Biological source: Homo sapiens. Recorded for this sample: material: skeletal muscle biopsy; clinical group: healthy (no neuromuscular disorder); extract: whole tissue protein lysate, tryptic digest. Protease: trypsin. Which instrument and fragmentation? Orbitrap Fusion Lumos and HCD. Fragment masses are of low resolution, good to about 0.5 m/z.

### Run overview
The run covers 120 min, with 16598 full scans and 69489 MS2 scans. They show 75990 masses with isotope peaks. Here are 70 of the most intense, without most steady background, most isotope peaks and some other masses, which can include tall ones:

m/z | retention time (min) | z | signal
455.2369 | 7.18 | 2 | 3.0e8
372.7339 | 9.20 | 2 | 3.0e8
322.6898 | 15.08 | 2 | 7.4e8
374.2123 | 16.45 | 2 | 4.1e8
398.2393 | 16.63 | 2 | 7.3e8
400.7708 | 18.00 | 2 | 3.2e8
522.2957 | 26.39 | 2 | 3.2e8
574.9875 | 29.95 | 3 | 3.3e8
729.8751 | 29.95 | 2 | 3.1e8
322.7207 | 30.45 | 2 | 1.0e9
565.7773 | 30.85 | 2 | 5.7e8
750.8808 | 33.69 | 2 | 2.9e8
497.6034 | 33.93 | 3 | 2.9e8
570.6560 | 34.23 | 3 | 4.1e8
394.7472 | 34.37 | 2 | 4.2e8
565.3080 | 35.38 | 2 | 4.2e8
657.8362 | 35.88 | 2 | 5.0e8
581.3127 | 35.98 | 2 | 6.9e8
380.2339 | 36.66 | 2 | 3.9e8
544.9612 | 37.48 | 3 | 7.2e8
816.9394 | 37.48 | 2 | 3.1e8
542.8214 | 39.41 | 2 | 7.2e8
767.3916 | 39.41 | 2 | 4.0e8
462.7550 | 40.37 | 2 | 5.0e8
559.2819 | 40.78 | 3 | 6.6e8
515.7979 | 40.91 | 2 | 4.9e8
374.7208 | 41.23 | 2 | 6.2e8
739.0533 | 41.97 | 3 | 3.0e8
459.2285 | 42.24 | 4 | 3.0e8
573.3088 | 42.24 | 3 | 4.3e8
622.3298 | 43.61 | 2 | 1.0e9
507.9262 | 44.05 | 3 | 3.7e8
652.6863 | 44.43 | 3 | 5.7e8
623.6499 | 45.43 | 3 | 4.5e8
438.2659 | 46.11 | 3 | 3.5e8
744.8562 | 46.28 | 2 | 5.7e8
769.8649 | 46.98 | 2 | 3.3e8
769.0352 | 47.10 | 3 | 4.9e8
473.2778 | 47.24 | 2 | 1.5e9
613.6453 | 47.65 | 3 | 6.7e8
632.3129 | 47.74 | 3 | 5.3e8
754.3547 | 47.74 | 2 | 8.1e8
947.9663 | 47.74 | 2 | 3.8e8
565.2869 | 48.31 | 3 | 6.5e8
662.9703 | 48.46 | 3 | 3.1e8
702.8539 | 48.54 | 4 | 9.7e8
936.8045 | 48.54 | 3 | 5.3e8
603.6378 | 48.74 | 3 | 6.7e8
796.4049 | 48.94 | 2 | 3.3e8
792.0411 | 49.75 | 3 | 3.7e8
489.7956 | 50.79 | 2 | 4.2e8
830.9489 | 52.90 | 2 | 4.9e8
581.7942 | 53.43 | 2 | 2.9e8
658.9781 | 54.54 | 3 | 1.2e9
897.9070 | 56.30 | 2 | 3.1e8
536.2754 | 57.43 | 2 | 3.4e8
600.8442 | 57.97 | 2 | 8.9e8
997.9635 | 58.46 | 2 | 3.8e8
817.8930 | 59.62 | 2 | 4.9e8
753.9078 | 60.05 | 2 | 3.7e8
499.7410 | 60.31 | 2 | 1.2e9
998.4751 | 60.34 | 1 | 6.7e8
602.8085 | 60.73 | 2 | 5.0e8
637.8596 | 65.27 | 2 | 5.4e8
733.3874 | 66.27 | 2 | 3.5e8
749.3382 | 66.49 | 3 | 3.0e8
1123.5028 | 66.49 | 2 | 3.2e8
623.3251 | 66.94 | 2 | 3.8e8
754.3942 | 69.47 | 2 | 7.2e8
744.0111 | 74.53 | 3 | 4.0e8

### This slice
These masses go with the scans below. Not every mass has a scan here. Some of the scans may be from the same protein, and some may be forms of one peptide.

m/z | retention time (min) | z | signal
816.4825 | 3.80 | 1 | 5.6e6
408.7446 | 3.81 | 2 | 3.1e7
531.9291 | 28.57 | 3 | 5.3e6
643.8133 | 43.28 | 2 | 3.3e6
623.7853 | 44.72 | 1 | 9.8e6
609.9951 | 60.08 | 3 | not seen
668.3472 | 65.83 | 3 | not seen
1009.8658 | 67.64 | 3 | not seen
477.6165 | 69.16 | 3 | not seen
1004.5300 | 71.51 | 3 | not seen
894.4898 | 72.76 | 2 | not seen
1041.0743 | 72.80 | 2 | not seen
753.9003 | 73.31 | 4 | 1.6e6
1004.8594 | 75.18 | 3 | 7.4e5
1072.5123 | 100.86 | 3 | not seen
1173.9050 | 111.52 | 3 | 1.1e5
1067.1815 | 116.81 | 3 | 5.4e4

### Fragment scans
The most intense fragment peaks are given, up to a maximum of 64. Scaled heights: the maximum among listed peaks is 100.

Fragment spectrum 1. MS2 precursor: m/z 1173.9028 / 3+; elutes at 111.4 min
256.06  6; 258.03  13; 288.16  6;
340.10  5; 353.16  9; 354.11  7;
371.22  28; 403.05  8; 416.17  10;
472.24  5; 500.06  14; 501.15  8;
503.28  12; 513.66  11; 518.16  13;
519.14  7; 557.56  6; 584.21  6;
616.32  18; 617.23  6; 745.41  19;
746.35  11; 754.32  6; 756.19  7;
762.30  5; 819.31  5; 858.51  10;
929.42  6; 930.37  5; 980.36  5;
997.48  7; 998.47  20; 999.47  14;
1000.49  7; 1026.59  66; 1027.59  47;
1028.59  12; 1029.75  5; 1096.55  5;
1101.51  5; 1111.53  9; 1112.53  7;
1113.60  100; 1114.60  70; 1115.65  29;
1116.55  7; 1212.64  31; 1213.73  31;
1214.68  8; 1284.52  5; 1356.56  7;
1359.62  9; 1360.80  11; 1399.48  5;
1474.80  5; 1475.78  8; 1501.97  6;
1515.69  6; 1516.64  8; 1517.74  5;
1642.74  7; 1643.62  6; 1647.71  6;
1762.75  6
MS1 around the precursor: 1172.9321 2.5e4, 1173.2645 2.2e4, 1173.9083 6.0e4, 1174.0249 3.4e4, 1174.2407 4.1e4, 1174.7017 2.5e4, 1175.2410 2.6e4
Potential peptides:
1. QELFPFGPGQGDLELEDGDDFVSPALELSGALR as its M+1 isotope | 85%
From: Nidogen-1 (NID1, P14543)
Marked peaks: 288.16 is y2, 416.17 is y4, 503.28 is y5, 616.32 is y6, 745.41 is y7, 858.51 is y8, 929.42 is y9, 1026.59 is y10, 513.66 is y10²⁺, 1113.60 is y11, 1212.64 is y12, 1359.62 is y13, 1474.80 is y14, 258.03 is b2, 371.22 is b3, 518.16 is b4, 762.30 is b6, 819.31 is b7, 1101.51 is b10, 1515.69 is b14, 1096.55 is y11-NH3, 353.16 is b3-H2O, 617.23 is y6 13C, 746.35 is y7 13C, 1027.59 is y10 13C, 1114.60 is y11 13C

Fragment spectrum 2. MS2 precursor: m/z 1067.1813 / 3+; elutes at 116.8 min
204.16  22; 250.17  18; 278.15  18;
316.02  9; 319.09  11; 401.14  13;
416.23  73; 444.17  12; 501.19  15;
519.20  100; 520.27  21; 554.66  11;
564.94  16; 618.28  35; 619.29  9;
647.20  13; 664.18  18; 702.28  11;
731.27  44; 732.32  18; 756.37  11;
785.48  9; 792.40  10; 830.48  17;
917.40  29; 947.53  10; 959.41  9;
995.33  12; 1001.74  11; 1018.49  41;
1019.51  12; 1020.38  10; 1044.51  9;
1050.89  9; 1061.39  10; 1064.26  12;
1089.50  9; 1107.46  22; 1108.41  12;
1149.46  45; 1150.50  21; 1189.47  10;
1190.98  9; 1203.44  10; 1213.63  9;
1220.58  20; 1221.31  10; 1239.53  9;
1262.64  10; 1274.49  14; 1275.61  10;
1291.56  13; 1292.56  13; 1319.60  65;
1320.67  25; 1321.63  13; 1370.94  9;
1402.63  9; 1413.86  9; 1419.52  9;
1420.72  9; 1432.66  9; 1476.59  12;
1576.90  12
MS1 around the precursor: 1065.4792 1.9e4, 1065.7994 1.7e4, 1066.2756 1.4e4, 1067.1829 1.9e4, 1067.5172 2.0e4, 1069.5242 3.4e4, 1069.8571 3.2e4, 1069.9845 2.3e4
Potential peptides:
1. NYDGDVQSDILAQGFGSLGLMTSVLVCPDGK | 99%
From: Isocitrate dehydrogenase [NADP], mitochondrial (IDH2, P48735)
Marked peaks: 204.16 is y2, 319.09 is y3, 416.23 is y4, 519.20 is y5, 618.28 is y6, 731.27 is y7, 830.48 is y8, 917.40 is y9, 1018.49 is y10, 1149.46 is y11, 1262.64 is y12, 1319.60 is y13, 1432.66 is y14, 1576.90 is y16, 278.15 is b2, 664.18 is b6, 792.40 is b7, 1107.46 is b10, 1220.58 is b11, 1419.52 is b13, 1476.59 is b14, 501.19 is y5-H2O, 647.20 is b6-NH3, 1089.50 is b10-H2O, 1203.44 is b11-NH3, 1274.49 is b12-NH3, 1402.63 is b13-NH3, 250.17 is a2, 1291.56 is b12 or b25²⁺, 1061.39 is precursor-H2O³⁺, 520.27 is y5 13C, 619.29 is y6 13C, 732.32 is y7 13C, 1019.51 is y10 13C, 1108.41 is b10 13C, 1150.50 is y11 13C, 1275.61 is b12-NH3 13C, 1320.67 is y13 13C, 1420.72 is b13 13C

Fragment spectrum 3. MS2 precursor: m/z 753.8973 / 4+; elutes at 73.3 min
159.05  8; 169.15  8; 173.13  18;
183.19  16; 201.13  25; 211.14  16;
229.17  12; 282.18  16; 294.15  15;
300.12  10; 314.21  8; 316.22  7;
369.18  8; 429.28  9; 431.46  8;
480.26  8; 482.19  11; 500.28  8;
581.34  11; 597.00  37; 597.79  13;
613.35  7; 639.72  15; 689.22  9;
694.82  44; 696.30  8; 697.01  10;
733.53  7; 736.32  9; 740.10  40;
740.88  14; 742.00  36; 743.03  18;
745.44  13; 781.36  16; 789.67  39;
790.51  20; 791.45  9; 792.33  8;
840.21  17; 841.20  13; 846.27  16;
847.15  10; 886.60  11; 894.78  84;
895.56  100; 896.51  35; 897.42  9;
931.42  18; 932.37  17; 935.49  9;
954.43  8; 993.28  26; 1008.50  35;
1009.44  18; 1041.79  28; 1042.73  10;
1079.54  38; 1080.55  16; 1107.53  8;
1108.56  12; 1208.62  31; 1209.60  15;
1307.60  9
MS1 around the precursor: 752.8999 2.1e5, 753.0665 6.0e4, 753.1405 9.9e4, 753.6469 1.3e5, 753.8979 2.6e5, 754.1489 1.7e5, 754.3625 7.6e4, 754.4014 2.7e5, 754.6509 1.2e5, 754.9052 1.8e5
Potential peptides:
1. SLLSSAENEPPVPLVSNWRPPQPINNR as its M+1 isotope | 30%
2. SLLSSAENEPPVPLVSN[Deamidated]WRPPQPINNR | 30%
3. SLLSSAENEPPVPLVSNWRPPQ[Deamidated]PINNR | 15%
4. SLLSSAENEPPVPLVSNWRPPQPINN[Deamidated]R | 5%
From: Carbonic anhydrase 3 (CA3, P07451), if the peptide is right
Marked peaks for the first candidate: 613.35 is y5, 935.49 is y8, 696.30 is y11²⁺, 740.10 is y12²⁺, 789.67 is y13²⁺, 846.27 is y14²⁺, 894.78 is y15²⁺, 597.00 is y15³⁺, 694.82 is y18³⁺, 201.13 is b2, 314.21 is b3, 931.42 is b9, 183.19 is b2-H2O, 1107.53 is b11-H2O, 1108.56 is b11-NH3, 173.13 is a2, 159.05 is imm. W

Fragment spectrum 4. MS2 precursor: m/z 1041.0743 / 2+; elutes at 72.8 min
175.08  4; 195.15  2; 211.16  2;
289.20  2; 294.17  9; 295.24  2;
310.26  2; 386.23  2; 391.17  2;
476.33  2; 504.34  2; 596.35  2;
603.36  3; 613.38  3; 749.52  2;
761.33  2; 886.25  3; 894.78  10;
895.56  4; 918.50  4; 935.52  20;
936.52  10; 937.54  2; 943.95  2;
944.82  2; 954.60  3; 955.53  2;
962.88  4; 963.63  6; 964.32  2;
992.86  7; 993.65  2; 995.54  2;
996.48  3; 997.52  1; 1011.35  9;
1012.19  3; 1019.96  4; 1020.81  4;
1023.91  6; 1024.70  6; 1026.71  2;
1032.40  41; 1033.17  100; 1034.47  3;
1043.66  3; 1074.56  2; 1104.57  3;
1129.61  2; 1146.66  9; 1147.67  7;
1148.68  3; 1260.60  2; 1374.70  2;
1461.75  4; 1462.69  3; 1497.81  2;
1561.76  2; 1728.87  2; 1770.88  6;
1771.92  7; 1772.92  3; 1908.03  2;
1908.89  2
Potential peptides:
1. PPVPLVSNWRPPQPINNR | 99%
From: Carbonic anhydrase 3 (CA3, P07451)
Marked peaks: 175.08 is y1, 289.20 is y2, 613.38 is y5, 935.52 is y8, 894.78 is y15²⁺, 992.86 is y17²⁺, 195.15 is b2, 294.17 is b3, 504.34 is b5, 603.36 is b6, 1146.66 is b10, 386.23 is y3-NH3, 596.35 is y5-NH3, 918.50 is y8-NH3, 1074.56 is y9-NH3, 1374.70 is y11-NH3, 1461.75 is y12-NH3, 1770.88 is y15-NH3, 1129.61 is b10-NH3, 1032.40 is precursor-H2O²⁺, 936.52 is y8 13C, 1147.67 is b10 13C, 1462.69 is y12-NH3 13C, 1771.92 is y15-NH3 13C

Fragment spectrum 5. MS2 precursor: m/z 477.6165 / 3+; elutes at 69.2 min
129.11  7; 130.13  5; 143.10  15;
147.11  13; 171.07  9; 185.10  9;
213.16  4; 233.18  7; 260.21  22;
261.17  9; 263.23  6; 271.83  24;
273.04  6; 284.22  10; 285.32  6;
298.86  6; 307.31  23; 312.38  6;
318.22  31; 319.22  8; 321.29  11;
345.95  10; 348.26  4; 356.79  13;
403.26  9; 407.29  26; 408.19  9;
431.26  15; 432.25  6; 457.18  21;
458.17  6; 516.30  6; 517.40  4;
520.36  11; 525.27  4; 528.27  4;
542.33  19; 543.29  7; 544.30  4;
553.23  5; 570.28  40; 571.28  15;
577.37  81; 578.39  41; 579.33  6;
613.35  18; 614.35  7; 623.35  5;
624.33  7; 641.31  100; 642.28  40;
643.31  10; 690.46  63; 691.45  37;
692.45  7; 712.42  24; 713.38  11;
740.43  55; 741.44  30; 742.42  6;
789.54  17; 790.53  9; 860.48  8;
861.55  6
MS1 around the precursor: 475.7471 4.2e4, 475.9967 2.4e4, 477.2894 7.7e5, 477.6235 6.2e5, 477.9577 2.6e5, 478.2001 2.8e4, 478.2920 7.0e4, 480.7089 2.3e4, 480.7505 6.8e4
Potential peptides:
1. Q[Deamidated]RDGIAVIGIFLK | 55%
2. QRDGIAVIGIFLK as its M+1 isotope | 10%
From: Carbonic anhydrase 3 (CA3, P07451), if the peptide is right
Marked peaks for the first candidate: 147.11 is y1, 260.21 is y2, 407.29 is y3, 520.36 is y4, 577.37 is y5, 690.46 is y6, 345.95 is y6²⁺, 789.54 is y7, 860.48 is y8, 431.26 is y8²⁺, 129.11 is y1-H2O, 553.23 is b5-H2O, 624.33 is b6-H2O, 408.19 is y3 13C, 691.45 is y6 13C, 790.53 is y7 13C

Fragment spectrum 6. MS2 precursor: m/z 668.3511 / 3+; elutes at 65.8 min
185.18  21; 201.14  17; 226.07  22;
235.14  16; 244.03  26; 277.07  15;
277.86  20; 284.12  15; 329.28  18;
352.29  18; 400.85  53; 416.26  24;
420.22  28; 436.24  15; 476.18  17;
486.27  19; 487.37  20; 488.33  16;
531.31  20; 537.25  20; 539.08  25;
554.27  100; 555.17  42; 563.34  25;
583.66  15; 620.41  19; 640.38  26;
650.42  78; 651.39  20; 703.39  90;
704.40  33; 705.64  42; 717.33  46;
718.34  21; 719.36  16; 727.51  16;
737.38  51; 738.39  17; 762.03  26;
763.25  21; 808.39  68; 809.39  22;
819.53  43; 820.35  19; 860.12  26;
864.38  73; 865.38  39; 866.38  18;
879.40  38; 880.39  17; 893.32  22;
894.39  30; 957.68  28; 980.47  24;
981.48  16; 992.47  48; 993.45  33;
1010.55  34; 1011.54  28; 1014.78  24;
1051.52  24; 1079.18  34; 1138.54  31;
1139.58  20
Potential peptides:
1. SPVPPGPAPPLQ[Deamidated]FYPQGPR | 65%
2. SPVPPGPAPPLQFYPQGPR as its M+1 isotope | 10%
3. SPVPPGPAPPLQFYPQ[Deamidated]GPR | 5%
From: Amine oxidase [copper-containing] 3 (AOC3, Q16853)
Marked peaks for the first candidate: 329.28 is y3, 554.27 is y5, 277.86 is y5²⁺, 717.33 is y6, 864.38 is y7, 993.45 is y8, 185.18 is b2, 284.12 is b3, 703.39 is b8, 400.85 is b9²⁺, 1010.55 is b11, 537.25 is y5-NH3, 555.17 is y5 13C, 704.40 is b8 13C, 718.34 is y6 13C, 865.38 is y7 13C, 1011.54 is b11 13C

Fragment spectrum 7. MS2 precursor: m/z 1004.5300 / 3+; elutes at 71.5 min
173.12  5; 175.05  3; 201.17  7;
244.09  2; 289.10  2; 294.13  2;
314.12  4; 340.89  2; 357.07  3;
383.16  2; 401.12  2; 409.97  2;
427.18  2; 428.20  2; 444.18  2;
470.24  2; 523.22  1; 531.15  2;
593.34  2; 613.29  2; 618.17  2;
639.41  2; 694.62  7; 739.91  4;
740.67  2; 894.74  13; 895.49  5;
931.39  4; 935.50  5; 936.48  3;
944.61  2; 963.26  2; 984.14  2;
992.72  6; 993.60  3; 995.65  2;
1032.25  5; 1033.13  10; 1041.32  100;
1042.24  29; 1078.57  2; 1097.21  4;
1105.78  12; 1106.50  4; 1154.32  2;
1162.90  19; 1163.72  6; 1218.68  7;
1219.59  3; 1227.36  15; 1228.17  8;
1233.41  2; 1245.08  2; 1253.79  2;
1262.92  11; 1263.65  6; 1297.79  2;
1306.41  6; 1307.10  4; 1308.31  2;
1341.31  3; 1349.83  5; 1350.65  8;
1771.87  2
Against scan 4, this peptide measures about 930.43 Da heavier. Shared peaks include scan 4's y1, y8, y15²⁺ and y17²⁺.
Potential peptides:
1. SLLSSAENEPPVPLVSNWRPPQPINNR | 99%
From: Carbonic anhydrase 3 (CA3, P07451)
Marked peaks: 175.05 is y1, 935.50 is y8, 739.91 is y12²⁺, 894.74 is y15²⁺, 992.72 is y17²⁺, 1041.32 is y18²⁺, 694.62 is y18³⁺, 1105.78 is y19²⁺, 1162.90 is y20²⁺, 1227.36 is y21²⁺, 1262.92 is y22²⁺, 1306.41 is y23²⁺, 1349.83 is y24²⁺, 201.17 is b2, 314.12 is b3, 931.39 is b9, 1032.25 is y18-H2O²⁺, 383.16 is b4-H2O, 470.24 is b5-H2O, 1078.57 is b20-H2O²⁺, 173.12 is a2, 936.48 is y8 13C

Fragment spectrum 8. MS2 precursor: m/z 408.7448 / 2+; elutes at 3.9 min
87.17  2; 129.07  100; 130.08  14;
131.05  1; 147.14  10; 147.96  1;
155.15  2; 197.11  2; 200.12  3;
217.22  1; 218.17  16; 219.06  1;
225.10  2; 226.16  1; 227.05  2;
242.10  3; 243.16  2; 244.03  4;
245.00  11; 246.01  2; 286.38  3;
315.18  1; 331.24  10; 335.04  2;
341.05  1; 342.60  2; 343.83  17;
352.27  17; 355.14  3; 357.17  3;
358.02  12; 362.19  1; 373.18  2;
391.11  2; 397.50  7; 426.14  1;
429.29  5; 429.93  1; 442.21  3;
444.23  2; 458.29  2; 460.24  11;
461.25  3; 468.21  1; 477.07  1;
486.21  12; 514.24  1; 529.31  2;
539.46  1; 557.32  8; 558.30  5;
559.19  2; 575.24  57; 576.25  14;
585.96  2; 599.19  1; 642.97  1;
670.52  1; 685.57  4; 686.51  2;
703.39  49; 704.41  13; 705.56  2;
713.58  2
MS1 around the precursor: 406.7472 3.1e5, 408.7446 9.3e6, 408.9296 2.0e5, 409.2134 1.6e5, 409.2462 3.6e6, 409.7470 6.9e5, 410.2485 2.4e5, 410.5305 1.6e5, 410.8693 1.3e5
Potential peptides:
1. IKDELAK | 90%
Marked peaks: 147.14 is y1, 218.17 is y2, 331.24 is y3, 460.24 is y4, 575.24 is y5, 703.39 is y6, 352.27 is y6²⁺, 242.10 is b2, 357.17 is b3, 486.21 is b4, 129.07 is y1-H2O, 200.12 is y2-H2O, 442.21 is y4-H2O, 557.32 is y5-H2O, 461.25 is y4 13C, 576.25 is y5 13C, 704.41 is y6 13C

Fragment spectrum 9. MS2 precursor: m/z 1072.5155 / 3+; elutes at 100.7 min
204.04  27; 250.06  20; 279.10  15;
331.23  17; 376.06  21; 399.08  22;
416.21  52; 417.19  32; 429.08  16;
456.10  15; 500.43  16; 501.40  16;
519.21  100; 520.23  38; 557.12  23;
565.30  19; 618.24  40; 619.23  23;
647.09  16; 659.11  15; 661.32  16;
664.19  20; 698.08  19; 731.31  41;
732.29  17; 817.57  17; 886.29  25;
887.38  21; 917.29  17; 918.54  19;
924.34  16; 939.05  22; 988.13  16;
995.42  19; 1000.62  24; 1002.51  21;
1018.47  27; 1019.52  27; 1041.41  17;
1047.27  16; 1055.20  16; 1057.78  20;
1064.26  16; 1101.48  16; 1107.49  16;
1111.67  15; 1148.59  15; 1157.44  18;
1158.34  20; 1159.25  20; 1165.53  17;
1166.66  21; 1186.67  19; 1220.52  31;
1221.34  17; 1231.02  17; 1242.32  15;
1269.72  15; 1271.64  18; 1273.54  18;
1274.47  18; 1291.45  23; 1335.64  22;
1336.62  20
Compared with scan 2, the neutral mass is about 16.00 Da heavier. Recurring here: that scan's b11, y2, y4, y5, y6, y7, y9 and y10. Moved by the same mass: that scan's y11 to 1165.53, y13 to 1335.64.
Potential peptides:
1. NYDGDVQSDILAQGFGSLGLM[Oxidation]TSVLVCPDGK | 99%
From: Isocitrate dehydrogenase [NADP], mitochondrial (IDH2, P48735)
Marked peaks: 204.04 is y2, 416.21 is y4, 519.21 is y5, 618.24 is y6, 731.31 is y7, 917.29 is y9, 1018.47 is y10, 1165.53 is y11, 1335.64 is y13, 1055.20 is y21²⁺, 1111.67 is y22²⁺, 664.19 is b6, 1107.49 is b10, 1220.52 is b11, 1291.45 is b12, 376.06 is b3-NH3, 1273.54 is b12-H2O, 1274.47 is b12-NH3, 250.06 is a2, 520.23 is y5 13C, 732.29 is y7 13C, 1221.34 is b11 13C, 1336.62 is y13 13C

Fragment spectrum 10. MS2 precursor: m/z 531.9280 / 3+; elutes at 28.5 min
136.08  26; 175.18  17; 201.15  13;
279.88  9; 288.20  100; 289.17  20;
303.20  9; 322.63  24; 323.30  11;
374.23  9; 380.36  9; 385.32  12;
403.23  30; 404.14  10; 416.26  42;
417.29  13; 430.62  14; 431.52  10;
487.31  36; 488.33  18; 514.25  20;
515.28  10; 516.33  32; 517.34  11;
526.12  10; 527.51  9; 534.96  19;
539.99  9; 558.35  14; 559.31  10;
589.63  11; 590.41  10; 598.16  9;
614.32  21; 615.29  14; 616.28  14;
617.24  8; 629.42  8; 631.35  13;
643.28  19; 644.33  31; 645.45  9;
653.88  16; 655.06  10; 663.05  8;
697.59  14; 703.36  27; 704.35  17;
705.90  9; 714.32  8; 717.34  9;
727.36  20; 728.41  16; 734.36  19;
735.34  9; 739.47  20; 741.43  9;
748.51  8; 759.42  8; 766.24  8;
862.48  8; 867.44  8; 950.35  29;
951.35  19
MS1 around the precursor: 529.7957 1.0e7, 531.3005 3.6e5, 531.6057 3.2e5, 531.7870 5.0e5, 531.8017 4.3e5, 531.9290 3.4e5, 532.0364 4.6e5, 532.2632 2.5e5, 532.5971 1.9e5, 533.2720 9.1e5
Potential peptides:
1. EPMTVSSDQ[Deamidated]MAKLR | 45%
2. EPMTVSSDQMAKLR as its M+1 isotope | 5%
Either deamidation, or the instrument picked a heavier isotope.
From: Carbonic anhydrase 3 (CA3, P07451), if the peptide is right
Marked peaks for the first candidate: 175.18 is y1, 288.20 is y2, 416.26 is y3, 487.31 is y4, 862.48 is y7, 558.35 is b5, 589.63 is b11²⁺, 653.88 is b12²⁺, 526.12 is precursor-H2O³⁺, 417.29 is y3 13C

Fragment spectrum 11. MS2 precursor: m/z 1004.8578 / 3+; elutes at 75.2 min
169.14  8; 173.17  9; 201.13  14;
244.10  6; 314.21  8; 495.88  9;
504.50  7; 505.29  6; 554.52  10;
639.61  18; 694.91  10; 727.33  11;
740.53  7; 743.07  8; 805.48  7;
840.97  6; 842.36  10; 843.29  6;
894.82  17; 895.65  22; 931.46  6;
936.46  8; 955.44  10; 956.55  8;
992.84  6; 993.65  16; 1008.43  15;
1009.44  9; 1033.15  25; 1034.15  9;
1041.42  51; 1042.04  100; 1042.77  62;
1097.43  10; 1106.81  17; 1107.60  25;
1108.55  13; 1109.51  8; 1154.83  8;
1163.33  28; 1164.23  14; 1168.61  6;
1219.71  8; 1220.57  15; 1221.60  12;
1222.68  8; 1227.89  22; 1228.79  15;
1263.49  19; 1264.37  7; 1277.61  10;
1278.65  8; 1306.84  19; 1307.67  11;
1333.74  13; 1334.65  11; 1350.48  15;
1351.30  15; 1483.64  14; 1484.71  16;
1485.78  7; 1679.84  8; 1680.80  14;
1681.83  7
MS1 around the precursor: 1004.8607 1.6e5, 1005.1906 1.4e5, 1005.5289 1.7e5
Potential peptides:
1. SLLSSAENEPPVPLVSNWRPPQPINN[Deamidated]R | 15%
2. SLLSSAENEPPVPLVSNWRPPQ[Deamidated]PINNR | 10%
3. SLLSSAENEPPVPLVSNWRPPQPIN[Deamidated]NR | 5%
These differ only in where the modification sits.
From: Carbonic anhydrase 3 (CA3, P07451), if the peptide is right
Marked peaks for the first candidate: 936.46 is y8, 740.53 is y12²⁺, 1042.04 is y18²⁺, 694.91 is y18³⁺, 1163.33 is y20²⁺, 1227.89 is y21²⁺, 1263.49 is y22²⁺, 1306.84 is y23²⁺, 1350.48 is y24²⁺, 201.13 is b2, 314.21 is b3, 931.46 is b9, 1107.60 is b11-H2O, 173.17 is a2

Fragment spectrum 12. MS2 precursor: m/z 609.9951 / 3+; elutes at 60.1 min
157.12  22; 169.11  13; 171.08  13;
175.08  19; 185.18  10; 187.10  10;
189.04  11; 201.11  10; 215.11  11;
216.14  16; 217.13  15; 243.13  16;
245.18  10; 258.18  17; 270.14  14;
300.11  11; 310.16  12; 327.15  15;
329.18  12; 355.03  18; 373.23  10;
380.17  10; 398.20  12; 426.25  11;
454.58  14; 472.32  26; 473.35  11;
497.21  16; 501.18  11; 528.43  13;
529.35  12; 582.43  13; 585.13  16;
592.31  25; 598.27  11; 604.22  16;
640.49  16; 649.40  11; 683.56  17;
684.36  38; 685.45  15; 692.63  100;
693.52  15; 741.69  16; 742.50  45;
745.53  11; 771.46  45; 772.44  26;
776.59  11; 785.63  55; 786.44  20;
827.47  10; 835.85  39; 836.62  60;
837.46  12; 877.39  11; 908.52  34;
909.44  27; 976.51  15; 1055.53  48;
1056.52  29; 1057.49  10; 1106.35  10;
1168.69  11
Potential peptides:
1. GVTSVSQIFHSPDLAIR as its M+1 isotope | 60%
2. GVTSVSQ[Deamidated]IFHSPDLAIR | 30%
Either deamidation, or the instrument picked a heavier isotope.
From: Plasma protease C1 inhibitor (SERPING1, P05155)
Marked peaks for the first candidate: 175.08 is y1, 472.32 is y4, 684.36 is y6, 771.46 is y7, 908.52 is y8, 1055.53 is y9, 528.43 is y9²⁺, 1168.69 is y10, 585.13 is y10²⁺, 692.63 is y12²⁺, 785.63 is y14²⁺, 835.85 is y15²⁺, 157.12 is b2, 258.18 is b3, 327.15 is b4-H2O, 426.25 is b5-H2O, 473.35 is y4 13C, 685.45 is y6 13C

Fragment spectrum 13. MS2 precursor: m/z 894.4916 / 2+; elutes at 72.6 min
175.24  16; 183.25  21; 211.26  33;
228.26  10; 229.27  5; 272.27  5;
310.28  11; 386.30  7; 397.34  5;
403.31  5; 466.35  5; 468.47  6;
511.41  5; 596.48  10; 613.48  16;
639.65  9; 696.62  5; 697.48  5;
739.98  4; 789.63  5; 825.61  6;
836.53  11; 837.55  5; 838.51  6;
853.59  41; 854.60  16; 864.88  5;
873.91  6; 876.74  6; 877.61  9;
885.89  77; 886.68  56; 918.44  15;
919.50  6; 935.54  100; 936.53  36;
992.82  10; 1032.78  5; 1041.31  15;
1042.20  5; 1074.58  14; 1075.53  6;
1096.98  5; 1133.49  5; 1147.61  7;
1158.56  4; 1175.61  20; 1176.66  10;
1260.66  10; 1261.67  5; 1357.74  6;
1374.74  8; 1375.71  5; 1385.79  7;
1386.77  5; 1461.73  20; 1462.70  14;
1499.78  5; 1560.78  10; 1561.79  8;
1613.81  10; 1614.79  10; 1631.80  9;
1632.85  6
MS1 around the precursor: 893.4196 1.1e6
Against scan 4, the neutral mass is about 293.17 Da lighter. The peaks in common include that scan's y1, y5 and y8. Moved by the same mass: that scan's b5 to 211.26 (b2 here), b6 to 310.28 (b3 here), b10 to 853.59 (b7 here).
Potential peptides:
1. PLVSNWRPPQPINNR | 99%
From: Carbonic anhydrase 3 (CA3, P07451)
Marked peaks: 175.24 is y1, 403.31 is y3, 613.48 is y5, 838.51 is y7, 935.54 is y8, 468.47 is y8²⁺, 639.65 is y10²⁺, 696.62 is y11²⁺, 739.98 is y12²⁺, 789.63 is y13²⁺, 211.26 is b2, 310.28 is b3, 397.34 is b4, 511.41 is b5, 697.48 is b6, 853.59 is b7, 1175.61 is b10, 1385.79 is b12, 1499.78 is b13, 272.27 is y2-NH3, 386.30 is y3-NH3, 596.48 is y5-NH3, 1374.74 is y11-NH3, 836.53 is b7-NH3, 183.25 is a2, 825.61 is a7, 885.89 is precursor-H2O²⁺, 837.55 is b7-NH3 13C, 854.60 is b7 13C, 936.53 is y8 13C, 1176.66 is b10 13C, 1375.71 is y11-NH3 13C, 1386.77 is b12 13C

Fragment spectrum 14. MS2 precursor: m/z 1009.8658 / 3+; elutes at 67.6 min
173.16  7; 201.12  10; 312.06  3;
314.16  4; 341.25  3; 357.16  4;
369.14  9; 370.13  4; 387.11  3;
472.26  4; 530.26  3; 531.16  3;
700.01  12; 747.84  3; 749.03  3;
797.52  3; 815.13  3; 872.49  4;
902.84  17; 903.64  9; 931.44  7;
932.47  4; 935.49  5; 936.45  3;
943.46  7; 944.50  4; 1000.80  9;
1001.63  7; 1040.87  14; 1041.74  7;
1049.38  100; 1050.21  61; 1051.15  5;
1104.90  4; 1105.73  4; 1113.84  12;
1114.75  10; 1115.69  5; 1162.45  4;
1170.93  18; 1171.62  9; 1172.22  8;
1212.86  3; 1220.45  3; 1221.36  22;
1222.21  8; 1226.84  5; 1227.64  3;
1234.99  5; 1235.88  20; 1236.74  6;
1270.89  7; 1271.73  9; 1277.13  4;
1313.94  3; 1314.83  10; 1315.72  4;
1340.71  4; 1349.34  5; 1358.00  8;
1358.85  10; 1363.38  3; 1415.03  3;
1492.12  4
Potential peptides:
1. SLLSSAENEPPVPLVSNW[Oxidation]RPPQPINNR | 45%
2. SLLSSAENEPPVPLVSNWRPPQP[Oxidation]INNR | 5%
3. SLLSSAENEPPVPLVSNWRP[Oxidation]PQPINNR | 5%
4. SLLSSAENEPPVPLVSNWRPP[Oxidation]QPINNR | 5%
These differ only in where the modification sits.
From: Carbonic anhydrase 3 (CA3, P07451), if the peptide is right
Marked peaks for the first candidate: 935.49 is y8, 747.84 is y12²⁺, 797.52 is y13²⁺, 902.84 is y15²⁺, 1000.80 is y17²⁺, 1049.38 is y18²⁺, 700.01 is y18³⁺, 1113.84 is y19²⁺, 1170.93 is y20²⁺, 1270.89 is y22²⁺, 1358.00 is y24²⁺, 201.12 is b2, 314.16 is b3, 931.44 is b9, 1040.87 is y18-NH3²⁺, 173.16 is a2, 932.47 is b9 13C, 936.45 is y8 13C

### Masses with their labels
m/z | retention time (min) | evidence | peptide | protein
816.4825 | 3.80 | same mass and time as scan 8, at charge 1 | IKDELAK | -
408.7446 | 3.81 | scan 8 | IKDELAK | -
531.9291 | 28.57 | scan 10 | EPMTVSSDQ[Deamidated]MAKLR (only a guess) | CA3, if the peptide is right
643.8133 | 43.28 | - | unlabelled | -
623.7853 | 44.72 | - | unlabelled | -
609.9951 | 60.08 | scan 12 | GVTSVSQIFHSPDLAIR as its M+1 isotope (uncertain) | SERPING1
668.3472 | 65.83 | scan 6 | SPVPPGPAPPLQ[Deamidated]FYPQGPR (modification uncertain) | AOC3
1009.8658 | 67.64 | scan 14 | SLLSSAENEPPVPLVSNW[Oxidation]RPPQPINNR (only a guess) | CA3, if the peptide is right
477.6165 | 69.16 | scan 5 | Q[Deamidated]RDGIAVIGIFLK (uncertain) | CA3, if the peptide is right
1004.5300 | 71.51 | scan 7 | SLLSSAENEPPVPLVSNWRPPQPINNR | CA3
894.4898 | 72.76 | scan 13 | PLVSNWRPPQPINNR | CA3
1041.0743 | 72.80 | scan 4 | PPVPLVSNWRPPQPINNR | CA3
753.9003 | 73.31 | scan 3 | SLLSSAENEPPVPLVSNWRPPQPINNR as its M+1 isotope (only a guess) | CA3, if the peptide is right
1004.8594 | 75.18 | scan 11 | SLLSSAENEPPVPLVSNWRPPQPINN[Deamidated]R (only a guess) | CA3, if the peptide is right
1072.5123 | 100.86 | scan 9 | NYDGDVQSDILAQGFGSLGLM[Oxidation]TSVLVCPDGK | IDH2
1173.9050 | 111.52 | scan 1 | QELFPFGPGQGDLELEDGDDFVSPALELSGALR as its M+1 isotope | NID1
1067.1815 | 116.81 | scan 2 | NYDGDVQSDILAQGFGSLGLMTSVLVCPDGK | IDH2

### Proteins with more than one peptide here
- Scans 4, 7 and 13: 3 peptides of Carbonic anhydrase 3 (CA3, P07451). These scans cover residues 227-253 of its 260 residues. Scans 3, 5, 10, 11 and 14 may belong here too.